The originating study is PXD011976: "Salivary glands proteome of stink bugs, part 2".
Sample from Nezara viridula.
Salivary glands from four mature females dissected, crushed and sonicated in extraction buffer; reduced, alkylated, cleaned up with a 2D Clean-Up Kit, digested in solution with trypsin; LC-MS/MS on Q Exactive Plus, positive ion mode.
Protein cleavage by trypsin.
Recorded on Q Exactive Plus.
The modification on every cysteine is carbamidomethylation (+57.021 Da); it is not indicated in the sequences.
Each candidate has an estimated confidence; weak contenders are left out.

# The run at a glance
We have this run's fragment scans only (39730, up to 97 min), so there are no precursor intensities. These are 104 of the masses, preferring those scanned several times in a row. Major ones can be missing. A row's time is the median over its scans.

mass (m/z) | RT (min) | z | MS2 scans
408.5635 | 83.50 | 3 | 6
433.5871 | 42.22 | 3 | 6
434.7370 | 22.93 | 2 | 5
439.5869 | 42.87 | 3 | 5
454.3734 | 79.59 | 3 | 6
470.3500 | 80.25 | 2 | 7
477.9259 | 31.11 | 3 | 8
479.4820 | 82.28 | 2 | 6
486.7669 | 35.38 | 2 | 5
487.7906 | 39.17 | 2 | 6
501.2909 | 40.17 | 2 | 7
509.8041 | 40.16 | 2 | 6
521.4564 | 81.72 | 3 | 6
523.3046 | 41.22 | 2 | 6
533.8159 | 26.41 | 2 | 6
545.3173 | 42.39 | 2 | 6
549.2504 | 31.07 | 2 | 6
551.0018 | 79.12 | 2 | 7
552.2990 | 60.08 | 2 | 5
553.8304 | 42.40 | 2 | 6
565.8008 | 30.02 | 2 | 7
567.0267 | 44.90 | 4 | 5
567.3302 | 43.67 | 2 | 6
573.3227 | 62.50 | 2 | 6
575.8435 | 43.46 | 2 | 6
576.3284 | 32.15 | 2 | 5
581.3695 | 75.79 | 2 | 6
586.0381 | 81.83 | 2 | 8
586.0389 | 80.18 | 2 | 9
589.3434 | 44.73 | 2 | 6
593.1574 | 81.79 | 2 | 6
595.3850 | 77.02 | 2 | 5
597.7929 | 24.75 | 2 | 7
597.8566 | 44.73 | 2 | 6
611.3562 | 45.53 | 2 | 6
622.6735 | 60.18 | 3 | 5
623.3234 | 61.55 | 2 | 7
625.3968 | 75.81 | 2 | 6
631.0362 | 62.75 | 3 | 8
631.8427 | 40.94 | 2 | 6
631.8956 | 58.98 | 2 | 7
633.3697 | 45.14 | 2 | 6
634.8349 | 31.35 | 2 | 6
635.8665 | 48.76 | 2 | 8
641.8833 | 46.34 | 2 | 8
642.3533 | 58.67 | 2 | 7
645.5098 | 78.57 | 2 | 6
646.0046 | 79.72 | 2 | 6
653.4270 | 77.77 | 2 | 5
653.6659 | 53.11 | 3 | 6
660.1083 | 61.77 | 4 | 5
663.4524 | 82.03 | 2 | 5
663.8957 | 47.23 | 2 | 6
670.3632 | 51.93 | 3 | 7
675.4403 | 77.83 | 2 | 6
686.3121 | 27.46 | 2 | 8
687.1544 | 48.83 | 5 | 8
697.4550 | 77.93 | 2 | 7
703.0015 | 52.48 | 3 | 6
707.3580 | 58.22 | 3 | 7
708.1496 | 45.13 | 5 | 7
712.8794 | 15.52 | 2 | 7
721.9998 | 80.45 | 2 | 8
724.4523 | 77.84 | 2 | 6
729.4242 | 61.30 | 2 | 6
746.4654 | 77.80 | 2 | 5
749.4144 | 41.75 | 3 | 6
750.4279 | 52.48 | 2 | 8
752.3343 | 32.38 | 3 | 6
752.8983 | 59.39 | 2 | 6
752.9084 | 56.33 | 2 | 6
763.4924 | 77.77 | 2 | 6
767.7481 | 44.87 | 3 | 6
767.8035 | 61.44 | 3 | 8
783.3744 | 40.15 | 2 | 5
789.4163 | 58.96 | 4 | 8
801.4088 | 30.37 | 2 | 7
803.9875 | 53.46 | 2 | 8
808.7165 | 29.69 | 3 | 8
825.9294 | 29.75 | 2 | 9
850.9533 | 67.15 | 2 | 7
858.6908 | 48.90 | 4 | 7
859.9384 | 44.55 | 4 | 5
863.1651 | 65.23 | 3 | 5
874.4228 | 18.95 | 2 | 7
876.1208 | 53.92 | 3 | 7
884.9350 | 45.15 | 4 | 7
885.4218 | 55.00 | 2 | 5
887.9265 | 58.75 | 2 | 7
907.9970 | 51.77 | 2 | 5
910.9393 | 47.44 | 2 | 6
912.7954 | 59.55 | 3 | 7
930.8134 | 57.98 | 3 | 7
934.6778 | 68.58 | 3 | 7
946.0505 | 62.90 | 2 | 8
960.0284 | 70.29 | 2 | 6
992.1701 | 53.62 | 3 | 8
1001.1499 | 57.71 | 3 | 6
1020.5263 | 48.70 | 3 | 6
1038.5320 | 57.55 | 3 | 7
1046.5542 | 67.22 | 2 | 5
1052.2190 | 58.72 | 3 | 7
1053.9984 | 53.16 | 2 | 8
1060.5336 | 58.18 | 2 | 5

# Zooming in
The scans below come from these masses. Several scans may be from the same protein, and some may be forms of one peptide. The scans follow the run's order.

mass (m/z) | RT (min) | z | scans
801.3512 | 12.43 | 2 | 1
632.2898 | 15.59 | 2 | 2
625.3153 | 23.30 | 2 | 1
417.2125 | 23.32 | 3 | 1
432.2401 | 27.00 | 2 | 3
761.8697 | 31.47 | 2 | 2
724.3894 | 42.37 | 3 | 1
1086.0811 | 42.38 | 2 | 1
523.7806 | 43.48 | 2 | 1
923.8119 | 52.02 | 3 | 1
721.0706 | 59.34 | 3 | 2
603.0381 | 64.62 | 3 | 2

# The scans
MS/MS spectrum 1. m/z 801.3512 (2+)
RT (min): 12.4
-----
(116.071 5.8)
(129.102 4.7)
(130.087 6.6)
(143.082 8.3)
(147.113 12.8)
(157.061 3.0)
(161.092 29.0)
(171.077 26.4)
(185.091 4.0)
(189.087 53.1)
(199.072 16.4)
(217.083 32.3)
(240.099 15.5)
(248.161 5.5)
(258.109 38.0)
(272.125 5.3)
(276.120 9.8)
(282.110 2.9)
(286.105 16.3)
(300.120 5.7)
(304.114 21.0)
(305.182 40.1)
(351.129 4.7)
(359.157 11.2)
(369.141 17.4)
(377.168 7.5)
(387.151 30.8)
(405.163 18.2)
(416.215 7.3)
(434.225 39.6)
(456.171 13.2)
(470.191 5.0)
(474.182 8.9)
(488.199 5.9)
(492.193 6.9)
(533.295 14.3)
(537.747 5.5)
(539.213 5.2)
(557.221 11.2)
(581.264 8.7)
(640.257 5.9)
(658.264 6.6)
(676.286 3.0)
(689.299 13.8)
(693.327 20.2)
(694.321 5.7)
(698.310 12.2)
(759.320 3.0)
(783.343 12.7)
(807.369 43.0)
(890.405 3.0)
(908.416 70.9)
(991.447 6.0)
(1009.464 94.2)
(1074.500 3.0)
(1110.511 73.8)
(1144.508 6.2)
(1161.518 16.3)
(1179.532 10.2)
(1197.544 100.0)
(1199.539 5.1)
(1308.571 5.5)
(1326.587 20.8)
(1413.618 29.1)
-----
Top candidate: TSSESTTTNCVEGTK
P(correct): 0.99
Marked peaks: 129.102 [y1-H2O] | 130.087 [y1-NH3] | 147.113 [y1] | 161.092 [a2] | 171.077 [b2-H2O] | 189.087 [b2] | 199.072 [int SE-H2O] | 217.083 [int SE] | 248.161 [y2] | 258.109 [b3-H2O] | 276.120 [b3] | 286.105 [int SSE-H2O] | 304.114 [int SSE] | 305.182 [y3] | 377.168 [a4] | 387.151 [b4-H2O] | 405.163 [b4] | 416.215 [y4-H2O] | 434.225 [y4] | 474.182 [b5-H2O] | 492.193 [b5] | 533.295 [y5] | 676.286 [b7-H2O] | 693.327 [y6] | 698.310 [y13-H2O^2] | 807.369 [y7] | 890.405 [y8-H2O] | 908.416 [y8] | 991.447 [y9-H2O] | 1009.464 [y9] | 1110.511 [y10] | 1179.532 [y11-H2O] | 1197.544 [y11] | 1308.571 [y12-H2O] | 1326.587 [y12] | 1413.618 [y13]

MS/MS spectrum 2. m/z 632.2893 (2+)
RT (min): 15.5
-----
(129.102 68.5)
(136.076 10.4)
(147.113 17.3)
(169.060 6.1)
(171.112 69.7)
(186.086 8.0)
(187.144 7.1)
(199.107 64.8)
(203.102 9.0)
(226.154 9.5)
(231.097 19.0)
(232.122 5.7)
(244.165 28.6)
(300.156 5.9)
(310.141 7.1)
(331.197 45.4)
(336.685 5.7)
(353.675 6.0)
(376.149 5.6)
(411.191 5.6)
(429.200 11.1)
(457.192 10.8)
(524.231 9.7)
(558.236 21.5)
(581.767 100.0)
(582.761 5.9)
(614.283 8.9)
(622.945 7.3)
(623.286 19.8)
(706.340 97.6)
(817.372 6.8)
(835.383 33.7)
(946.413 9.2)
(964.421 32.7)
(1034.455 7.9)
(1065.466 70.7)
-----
Top candidate: TPTEEPYDSPK
P(correct): 0.99
Marked peaks: 129.102 [y1-H2O] | 136.076 [Y immonium] | 147.113 [y1] | 171.112 [a2] | 199.107 [b2] | 203.102 [int TE-CO] | 226.154 [y2-H2O] | 231.097 [int TE] | 244.165 [y2] | 300.156 [b3] | 331.197 [y3] | 353.675 [y6^2] | 376.149 [int PYD] | 411.191 [b4-H2O] | 429.200 [b4] | 457.192 [int PTEE] | 524.231 [y9-H2O^2] | 558.236 [b5] | 581.767 [y10^2] | 623.286 [prec-H2O^2] | 706.340 [y6] | 817.372 [y7-H2O] | 835.383 [y7] | 946.413 [y8-H2O] | 964.421 [y8] | 1065.466 [y9]

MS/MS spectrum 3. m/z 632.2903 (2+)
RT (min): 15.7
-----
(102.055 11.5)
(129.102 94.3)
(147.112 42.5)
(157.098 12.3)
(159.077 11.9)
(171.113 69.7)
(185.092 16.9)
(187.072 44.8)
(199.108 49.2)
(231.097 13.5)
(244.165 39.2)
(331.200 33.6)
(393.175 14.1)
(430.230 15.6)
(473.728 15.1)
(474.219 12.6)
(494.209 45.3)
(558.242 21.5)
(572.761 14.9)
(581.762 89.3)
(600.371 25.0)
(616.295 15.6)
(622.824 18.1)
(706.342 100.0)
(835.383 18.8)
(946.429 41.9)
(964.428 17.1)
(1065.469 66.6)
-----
The same precursor as scan 2 and at about the same time. Shared peaks include that scan's y1, y2, y3, y6, y7, y8, y9 and y10^2.
Top candidate: TPTEEPYDSPK
P(correct): 0.99
Marked peaks: 102.055 [E immonium] | 129.102 [y1-H2O] | 147.112 [y1] | 157.098 [int SP-CO] | 171.113 [a2] | 185.092 [int SP] | 199.108 [b2] | 231.097 [int TE] | 244.165 [y2] | 331.200 [y3] | 558.242 [b5] | 572.761 [y10-H2O^2] | 581.762 [y10^2] | 706.342 [y6] | 835.383 [y7] | 964.428 [y8] | 1065.469 [y9]

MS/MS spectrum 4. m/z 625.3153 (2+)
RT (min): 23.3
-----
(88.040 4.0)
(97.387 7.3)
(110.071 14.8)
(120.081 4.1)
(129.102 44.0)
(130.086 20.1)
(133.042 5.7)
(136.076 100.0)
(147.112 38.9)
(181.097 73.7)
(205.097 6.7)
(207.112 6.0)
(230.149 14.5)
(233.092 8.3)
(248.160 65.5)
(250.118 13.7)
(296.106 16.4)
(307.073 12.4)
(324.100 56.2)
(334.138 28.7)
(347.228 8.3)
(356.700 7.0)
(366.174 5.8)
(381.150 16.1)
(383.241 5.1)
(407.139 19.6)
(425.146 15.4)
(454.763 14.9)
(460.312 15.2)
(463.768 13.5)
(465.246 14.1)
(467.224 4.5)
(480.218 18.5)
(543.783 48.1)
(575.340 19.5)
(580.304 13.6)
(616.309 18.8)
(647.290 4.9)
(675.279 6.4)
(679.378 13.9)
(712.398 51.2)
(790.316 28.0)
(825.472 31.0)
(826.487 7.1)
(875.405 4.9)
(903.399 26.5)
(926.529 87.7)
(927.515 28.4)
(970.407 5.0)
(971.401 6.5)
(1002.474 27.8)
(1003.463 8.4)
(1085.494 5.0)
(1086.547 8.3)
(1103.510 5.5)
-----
Top candidate: YCTLHDIVTK
P(correct): 0.99
Marked peaks: 88.040 [D immonium] | 110.071 [H immonium] | 129.102 [y1-H2O] | 130.086 [y1-NH3] | 133.042 [C(cam) immonium] | 136.076 [Y immonium] | 147.112 [y1] | 230.149 [y2-H2O] | 248.160 [y2] | 296.106 [a2] | 324.100 [b2] | 347.228 [y3] | 356.700 [y6^2] | 366.174 [int LHD] | 407.139 [b3-H2O] | 425.146 [b3] | 454.763 [y8-H2O^2] | 460.312 [y4] | 463.768 [y8^2] | 465.246 [int HDIV] | 467.224 [int TLHD] | 543.783 [y9^2] | 575.340 [y5] | 616.309 [prec-H2O^2] | 712.398 [y6] | 790.316 [b6] | 825.472 [y7] | 875.405 [a7] | 903.399 [b7] | 926.529 [y8] | 1002.474 [b8] | 1085.494 [b9-H2O] | 1086.547 [y9] | 1103.510 [b9]

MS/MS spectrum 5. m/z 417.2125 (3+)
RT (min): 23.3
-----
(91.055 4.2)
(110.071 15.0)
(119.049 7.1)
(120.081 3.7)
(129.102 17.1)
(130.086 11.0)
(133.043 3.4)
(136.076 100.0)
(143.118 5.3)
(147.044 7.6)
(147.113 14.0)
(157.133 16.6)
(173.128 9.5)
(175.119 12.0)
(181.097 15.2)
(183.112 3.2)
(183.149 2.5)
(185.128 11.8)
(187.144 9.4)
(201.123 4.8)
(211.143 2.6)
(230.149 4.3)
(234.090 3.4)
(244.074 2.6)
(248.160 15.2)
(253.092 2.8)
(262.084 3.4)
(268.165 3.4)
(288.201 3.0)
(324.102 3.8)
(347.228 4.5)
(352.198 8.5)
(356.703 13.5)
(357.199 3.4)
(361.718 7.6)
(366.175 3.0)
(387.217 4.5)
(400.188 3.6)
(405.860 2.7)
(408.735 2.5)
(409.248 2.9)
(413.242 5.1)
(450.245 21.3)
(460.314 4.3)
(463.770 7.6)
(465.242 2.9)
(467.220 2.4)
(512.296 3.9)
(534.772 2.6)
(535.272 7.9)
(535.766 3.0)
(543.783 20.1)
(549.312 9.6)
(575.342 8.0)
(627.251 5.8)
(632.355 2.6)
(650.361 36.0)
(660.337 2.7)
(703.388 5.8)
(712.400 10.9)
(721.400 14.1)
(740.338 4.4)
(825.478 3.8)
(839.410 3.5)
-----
The same neutral mass as scan 4, at another charge and at about the same time. Recurring here: scan 4's y3, y4, y5, y6, y6^2, y7, y8^2 and y9^2.
Top candidate: YCTLHDIVTK
P(correct): 0.99
Marked peaks: 110.071 [H immonium] | 129.102 [y1-H2O] | 130.086 [y1-NH3] | 133.043 [C(cam) immonium] | 136.076 [Y immonium] | 147.113 [y1] | 173.128 [int VT-CO] | 183.112 [int VT-H2O] | 201.123 [int VT] | 230.149 [y2-H2O] | 234.090 [int CT-CO] | 244.074 [int CT-H2O] | 248.160 [y2] | 253.092 [int HD] | 262.084 [int CT] | 324.102 [b2] | 347.228 [y3] | 352.198 [int TLH] | 356.703 [y6^2] | 366.175 [int LHD] | 413.242 [y7^2] | 460.314 [y4] | 463.770 [y8^2] | 465.242 [int HDIV] | 534.772 [y9-H2O^2] | 535.272 [y9-NH3^2] | 543.783 [y9^2] | 575.342 [y5] | 712.400 [y6] | 825.478 [y7]
Probably co-isolated: LATVFQR, 2+, precursor 417.75. Ions: 175.119 [y1] | 185.128 [b2] | 450.245 [y3] | 549.312 [y4] | 650.361 [y5] | 721.400 [y6]

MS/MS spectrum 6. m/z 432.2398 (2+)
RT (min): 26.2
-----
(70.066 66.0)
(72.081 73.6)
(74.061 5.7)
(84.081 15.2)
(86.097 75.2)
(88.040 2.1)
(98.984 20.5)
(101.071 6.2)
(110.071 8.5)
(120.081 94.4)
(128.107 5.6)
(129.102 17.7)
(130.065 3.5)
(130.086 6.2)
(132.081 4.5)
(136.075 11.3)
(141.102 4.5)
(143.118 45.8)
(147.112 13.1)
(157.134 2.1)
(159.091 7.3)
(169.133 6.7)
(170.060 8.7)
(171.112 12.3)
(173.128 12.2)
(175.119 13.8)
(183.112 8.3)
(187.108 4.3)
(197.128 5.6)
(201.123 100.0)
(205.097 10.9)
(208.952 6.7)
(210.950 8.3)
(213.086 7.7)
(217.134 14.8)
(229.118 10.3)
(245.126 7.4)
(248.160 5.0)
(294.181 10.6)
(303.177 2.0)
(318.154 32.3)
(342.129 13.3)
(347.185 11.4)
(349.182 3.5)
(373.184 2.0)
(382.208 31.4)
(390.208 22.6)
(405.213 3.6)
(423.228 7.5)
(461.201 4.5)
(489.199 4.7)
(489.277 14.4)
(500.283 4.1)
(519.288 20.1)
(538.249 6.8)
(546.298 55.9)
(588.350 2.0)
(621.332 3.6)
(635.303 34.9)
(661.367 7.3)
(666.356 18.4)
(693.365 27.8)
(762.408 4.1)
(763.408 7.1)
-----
Top candidate: GLFGVSQR
P(correct): 0.99
Marked peaks: 72.081 [V immonium] | 86.097 [L/I immonium] | 101.071 [Q immonium] | 120.081 [F immonium] | 143.118 [a2] | 171.112 [b2] | 175.119 [y1] | 187.108 [int VS] | 205.097 [int FG] | 303.177 [y2] | 347.185 [y6^2] | 373.184 [y3-NH3] | 390.208 [y3] | 489.277 [y4] | 546.298 [y5] | 693.365 [y6]

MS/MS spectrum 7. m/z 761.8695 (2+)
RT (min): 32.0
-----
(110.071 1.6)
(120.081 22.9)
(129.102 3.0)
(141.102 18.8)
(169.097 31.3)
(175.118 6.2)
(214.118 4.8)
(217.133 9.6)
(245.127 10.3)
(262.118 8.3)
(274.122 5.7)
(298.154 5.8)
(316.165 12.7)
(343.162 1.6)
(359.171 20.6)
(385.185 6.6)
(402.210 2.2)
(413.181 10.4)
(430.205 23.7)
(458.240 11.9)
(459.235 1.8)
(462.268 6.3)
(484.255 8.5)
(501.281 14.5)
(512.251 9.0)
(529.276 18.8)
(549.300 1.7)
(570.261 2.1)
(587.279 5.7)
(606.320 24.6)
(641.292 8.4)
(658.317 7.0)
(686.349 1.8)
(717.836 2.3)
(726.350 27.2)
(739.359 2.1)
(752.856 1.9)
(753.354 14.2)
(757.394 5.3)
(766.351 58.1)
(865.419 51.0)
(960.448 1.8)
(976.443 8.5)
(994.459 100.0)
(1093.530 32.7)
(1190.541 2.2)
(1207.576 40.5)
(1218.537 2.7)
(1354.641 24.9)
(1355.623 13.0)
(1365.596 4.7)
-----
Top candidate: not identified

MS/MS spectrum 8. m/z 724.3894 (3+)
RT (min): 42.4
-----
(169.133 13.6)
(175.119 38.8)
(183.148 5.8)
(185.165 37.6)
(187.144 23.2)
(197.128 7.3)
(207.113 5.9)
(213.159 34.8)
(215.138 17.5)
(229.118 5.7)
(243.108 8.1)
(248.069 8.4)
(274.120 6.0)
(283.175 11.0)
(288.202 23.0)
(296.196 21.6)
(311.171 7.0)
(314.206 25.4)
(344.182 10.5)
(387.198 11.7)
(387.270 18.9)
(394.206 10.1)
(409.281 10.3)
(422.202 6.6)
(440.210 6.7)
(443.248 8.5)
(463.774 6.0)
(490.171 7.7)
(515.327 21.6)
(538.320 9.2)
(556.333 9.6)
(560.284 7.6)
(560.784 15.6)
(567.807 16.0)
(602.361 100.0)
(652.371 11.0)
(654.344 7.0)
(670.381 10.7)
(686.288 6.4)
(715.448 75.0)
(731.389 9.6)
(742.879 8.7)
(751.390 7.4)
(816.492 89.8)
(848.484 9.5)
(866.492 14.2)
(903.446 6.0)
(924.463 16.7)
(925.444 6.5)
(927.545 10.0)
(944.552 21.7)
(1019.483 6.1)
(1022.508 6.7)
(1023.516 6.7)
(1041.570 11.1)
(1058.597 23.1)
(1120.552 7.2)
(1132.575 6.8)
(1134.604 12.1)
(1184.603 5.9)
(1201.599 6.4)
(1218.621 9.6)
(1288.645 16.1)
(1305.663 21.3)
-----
Top candidate: VLTLEGGPVSCNQTLSQVIR
P(correct): 0.99
Marked peaks: 169.133 [int PV-CO] | 175.119 [y1] | 185.165 [a2] | 187.144 [int LT-CO] | 197.128 [int PV] | 213.159 [b2] | 215.138 [int LT] | 243.108 [int NQ] | 248.069 [int SC] | 288.202 [y2] | 296.196 [b3-H2O] | 311.171 [int GGPV] | 314.206 [b3] | 344.182 [int TLE] | 387.270 [y3] | 409.281 [b4-H2O] | 463.774 [y8-H2O^2] | 490.171 [int SCNQ] | 515.327 [y4] | 538.320 [b5-H2O] | 556.333 [b5] | 602.361 [y5] | 652.371 [b7-H2O] | 670.381 [b7] | 686.288 [int PVSCNQ] | 715.448 [y6] | 742.879 [y13-NH3^2] | 751.390 [y13^2] | 816.492 [y7] | 848.484 [b9-H2O] | 866.492 [b9] | 944.552 [y8] | 1041.570 [y9-NH3] | 1058.597 [y9] | 1201.599 [y10-NH3] | 1218.621 [y10] | 1305.663 [y11]

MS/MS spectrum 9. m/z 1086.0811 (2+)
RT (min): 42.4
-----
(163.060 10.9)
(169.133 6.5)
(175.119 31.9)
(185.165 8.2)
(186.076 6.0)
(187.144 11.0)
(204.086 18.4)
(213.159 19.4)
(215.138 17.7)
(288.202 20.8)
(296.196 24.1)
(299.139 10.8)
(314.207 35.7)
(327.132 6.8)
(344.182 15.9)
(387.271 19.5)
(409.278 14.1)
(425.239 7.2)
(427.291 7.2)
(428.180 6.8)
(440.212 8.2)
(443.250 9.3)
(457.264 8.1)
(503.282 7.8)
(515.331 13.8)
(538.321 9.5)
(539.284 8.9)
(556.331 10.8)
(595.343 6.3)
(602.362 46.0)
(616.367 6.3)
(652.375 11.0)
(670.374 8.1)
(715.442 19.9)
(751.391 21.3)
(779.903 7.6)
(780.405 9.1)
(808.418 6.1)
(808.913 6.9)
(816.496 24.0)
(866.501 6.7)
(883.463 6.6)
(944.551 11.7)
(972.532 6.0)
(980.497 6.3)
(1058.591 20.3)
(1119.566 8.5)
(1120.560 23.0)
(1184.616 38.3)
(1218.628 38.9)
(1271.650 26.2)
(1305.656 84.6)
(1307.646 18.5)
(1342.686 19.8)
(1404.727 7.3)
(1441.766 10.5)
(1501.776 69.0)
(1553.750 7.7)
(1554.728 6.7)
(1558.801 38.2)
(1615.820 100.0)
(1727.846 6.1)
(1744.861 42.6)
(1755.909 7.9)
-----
Same neutral mass as scan 8, in a different charge state and at about the same time. Recurring here: that scan's y5, y6, y7, y8, y9, y10, y11 and y13^2.
Top candidate: VLTLEGGPVSCNQTLSQVIR
P(correct): 0.99
Marked peaks: 175.119 [y1] | 185.165 [a2] | 187.144 [int LT-CO] | 213.159 [b2] | 215.138 [int LT] | 288.202 [y2] | 296.196 [b3-H2O] | 314.207 [b3] | 344.182 [int TLE] | 387.271 [y3] | 409.278 [b4-H2O] | 427.291 [b4] | 457.264 [int LTLE] | 515.331 [y4] | 538.321 [b5-H2O] | 556.331 [b5] | 595.343 [b6-H2O] | 602.362 [y5] | 670.374 [b7] | 715.442 [y6] | 751.391 [y13^2] | 779.903 [y14^2] | 780.405 [y14^2 M+1] | 808.418 [y15^2] | 808.913 [y15^2 M+1] | 816.496 [y7] | 866.501 [b9] | 944.551 [y8] | 1058.591 [y9] | 1218.628 [y10] | 1305.656 [y11] | 1404.727 [y12] | 1501.776 [y13] | 1558.801 [y14] | 1615.820 [y15] | 1727.846 [y16-NH3] | 1744.861 [y16]

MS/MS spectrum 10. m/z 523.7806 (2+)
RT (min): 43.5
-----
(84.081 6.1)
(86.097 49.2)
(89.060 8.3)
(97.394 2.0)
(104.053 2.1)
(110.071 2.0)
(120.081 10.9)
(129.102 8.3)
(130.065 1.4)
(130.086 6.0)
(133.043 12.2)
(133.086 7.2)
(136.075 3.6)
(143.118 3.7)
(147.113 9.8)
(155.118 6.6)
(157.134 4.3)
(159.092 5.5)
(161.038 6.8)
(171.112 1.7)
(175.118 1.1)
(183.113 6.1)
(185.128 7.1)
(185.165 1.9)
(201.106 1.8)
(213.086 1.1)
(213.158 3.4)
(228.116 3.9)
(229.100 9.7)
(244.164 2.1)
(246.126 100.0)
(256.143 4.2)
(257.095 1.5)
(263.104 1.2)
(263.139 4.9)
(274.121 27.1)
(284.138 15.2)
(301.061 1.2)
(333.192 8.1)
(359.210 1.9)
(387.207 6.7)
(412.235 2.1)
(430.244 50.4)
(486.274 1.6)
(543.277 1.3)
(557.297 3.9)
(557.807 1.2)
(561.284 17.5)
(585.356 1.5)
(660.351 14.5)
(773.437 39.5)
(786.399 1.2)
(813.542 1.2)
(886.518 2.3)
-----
Top candidate: CIIVMPWK
P(correct): 0.99
Marked peaks: 84.081 [K-NH3 immonium] | 86.097 [L/I immonium] | 104.053 [M immonium] | 129.102 [y1-H2O] | 130.086 [y1-NH3] | 133.043 [a1] | 147.113 [y1] | 159.092 [W immonium] | 185.165 [int IV-CO] | 201.106 [int MP-CO] | 213.158 [int IV] | 229.100 [int MP] | 246.126 [a2] | 256.143 [int PW-CO] | 274.121 [b2] | 284.138 [int PW] | 333.192 [y2] | 359.210 [a3] | 387.207 [b3] | 412.235 [y3-H2O] | 430.244 [y3] | 486.274 [b4] | 543.277 [y4-H2O] | 561.284 [y4] | 660.351 [y5] | 773.437 [y6] | 886.518 [y7]

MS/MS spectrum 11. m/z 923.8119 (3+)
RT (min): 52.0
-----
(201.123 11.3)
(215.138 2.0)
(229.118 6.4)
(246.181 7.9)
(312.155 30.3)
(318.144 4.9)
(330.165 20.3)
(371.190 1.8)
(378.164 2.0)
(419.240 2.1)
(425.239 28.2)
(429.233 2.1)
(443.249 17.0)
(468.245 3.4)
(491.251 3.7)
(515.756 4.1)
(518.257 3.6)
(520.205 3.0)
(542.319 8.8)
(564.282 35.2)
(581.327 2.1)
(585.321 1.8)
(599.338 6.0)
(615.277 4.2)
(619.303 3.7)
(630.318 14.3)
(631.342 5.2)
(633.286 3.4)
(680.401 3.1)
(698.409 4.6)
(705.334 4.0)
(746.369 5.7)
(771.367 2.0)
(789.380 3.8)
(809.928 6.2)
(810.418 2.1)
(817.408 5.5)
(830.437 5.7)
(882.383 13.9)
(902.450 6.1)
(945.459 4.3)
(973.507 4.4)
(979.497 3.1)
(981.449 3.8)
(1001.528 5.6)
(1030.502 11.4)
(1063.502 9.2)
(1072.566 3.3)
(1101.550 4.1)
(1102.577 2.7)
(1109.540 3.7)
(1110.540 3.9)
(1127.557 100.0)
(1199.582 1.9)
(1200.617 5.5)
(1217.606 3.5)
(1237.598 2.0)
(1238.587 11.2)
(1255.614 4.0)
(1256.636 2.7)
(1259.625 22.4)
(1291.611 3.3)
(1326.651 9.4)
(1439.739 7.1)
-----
Top candidate: DITIVGVDPYGSILAQPPEVNETDVK
P(correct): 0.99
Marked peaks: 201.123 [a2] | 215.138 [int IT] | 229.118 [b2] | 246.181 [y2] | 312.155 [b3-H2O] | 318.144 [int PYG] | 330.165 [b3] | 371.190 [int VGVD] | 425.239 [b4-H2O] | 443.249 [b4] | 515.756 [y9^2] | 518.257 [int PYGSI] | 542.319 [b5] | 564.282 [y10^2] | 581.327 [b6-H2O] | 599.338 [b6] | 619.303 [y11-H2O^2] | 631.342 [int PYGSIL] | 680.401 [b7-H2O] | 698.409 [b7] | 705.334 [y6] | 1030.502 [y9] | 1109.540 [y10-H2O] | 1110.540 [y10-NH3] | 1127.557 [y10] | 1199.582 [b12-H2O] | 1217.606 [b12] | 1237.598 [y11-H2O] | 1238.587 [y11-NH3] | 1255.614 [y11] | 1326.651 [y12] | 1439.739 [y13]

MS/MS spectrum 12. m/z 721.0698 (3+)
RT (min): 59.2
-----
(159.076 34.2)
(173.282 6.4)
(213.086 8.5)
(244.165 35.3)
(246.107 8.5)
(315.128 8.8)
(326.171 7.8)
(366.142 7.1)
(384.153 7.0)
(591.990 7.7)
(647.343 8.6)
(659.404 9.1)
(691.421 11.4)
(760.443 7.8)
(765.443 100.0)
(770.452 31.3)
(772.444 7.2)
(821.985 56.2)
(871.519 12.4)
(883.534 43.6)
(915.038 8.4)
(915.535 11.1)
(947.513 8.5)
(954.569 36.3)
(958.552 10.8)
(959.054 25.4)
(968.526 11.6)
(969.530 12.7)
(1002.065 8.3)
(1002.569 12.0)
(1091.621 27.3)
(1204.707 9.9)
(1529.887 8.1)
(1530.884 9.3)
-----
Top candidate: SASSSVLPDILHAIGNTPLIR
P(correct): 0.99
Marked peaks: 159.076 [b2] | 213.086 [int PD] | 246.107 [b3] | 315.128 [b4-H2O] | 326.171 [int LPD] | 659.404 [y12^2] | 765.443 [y14^2] | 770.452 [y7] | 821.985 [y15^2] | 871.519 [y16^2] | 883.534 [y8] | 915.038 [y17^2] | 915.535 [y17^2 M+1] | 954.569 [y9] | 958.552 [y18^2] | 1002.065 [y19^2] | 1002.569 [y19^2 M+1] | 1091.621 [y10] | 1204.707 [y11] | 1529.887 [y14] | 1530.884 [y14 M+1]

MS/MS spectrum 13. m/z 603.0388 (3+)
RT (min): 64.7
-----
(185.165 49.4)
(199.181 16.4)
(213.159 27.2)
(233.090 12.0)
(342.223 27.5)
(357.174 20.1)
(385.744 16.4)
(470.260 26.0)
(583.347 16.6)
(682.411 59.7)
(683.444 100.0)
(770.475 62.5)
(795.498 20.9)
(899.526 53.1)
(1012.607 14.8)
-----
Top candidate: IVLLNEILESPILNVK
P(correct): 0.90
Marked peaks: 185.165 [a2] | 213.159 [b2] | 342.223 [y6^2] | 357.174 [int LNE] | 385.744 [y7^2] | 470.260 [int LLNE] | 682.411 [b6] | 683.444 [y6] | 770.475 [y7] | 795.498 [b7] | 899.526 [y8] | 1012.607 [y9]

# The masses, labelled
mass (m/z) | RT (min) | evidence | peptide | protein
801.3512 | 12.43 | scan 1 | TSSESTTTNCVEGTK | Proteasome activator complex subunit 3 (A0A9P0H8W6)
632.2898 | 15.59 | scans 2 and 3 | TPTEEPYDSPK | cystathionine beta-synthase (A0A9P0EAS1)
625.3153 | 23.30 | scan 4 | YCTLHDIVTK | Proteasome activator complex subunit 3 (A0A9P0H8W6)
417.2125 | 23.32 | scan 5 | YCTLHDIVTK | Proteasome activator complex subunit 3 (A0A9P0H8W6)
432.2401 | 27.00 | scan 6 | GLFGVSQR | cystathionine beta-synthase (A0A9P0EAS1)
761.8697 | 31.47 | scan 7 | no label | -
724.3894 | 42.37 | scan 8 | VLTLEGGPVSCNQTLSQVIR | Proteasome activator complex subunit 3 (A0A9P0H8W6)
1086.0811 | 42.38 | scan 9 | VLTLEGGPVSCNQTLSQVIR | Proteasome activator complex subunit 3 (A0A9P0H8W6)
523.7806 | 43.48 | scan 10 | CIIVMPWK | cystathionine beta-synthase (A0A9P0EAS1)
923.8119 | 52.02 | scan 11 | DITIVGVDPYGSILAQPPEVNETDVK | cystathionine beta-synthase (A0A9P0EAS1)
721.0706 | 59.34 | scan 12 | SASSSVLPDILHAIGNTPLIR | cystathionine beta-synthase (A0A9P0EAS1)
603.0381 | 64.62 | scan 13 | IVLLNEILESPILNVK | Proteasome activator complex subunit 3 (A0A9P0H8W6)

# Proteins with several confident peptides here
- Scans 1, 4, 5, 8, 9 and 13: 4 peptides of Proteasome activator complex subunit 3 (NEZAVI_LOCUS7365, A0A9P0H8W6). These scans cover residues 32-47, 85-119 and 227-236 of its 253 residues.
- Scans 2, 3, 6, 10, 11 and 12: 5 peptides of cystathionine beta-synthase (NEZAVI_LOCUS3919, A0A9P0EAS1). These scans cover residues 39-59, 133-140, 159-177 and 242-267 of its 366 residues.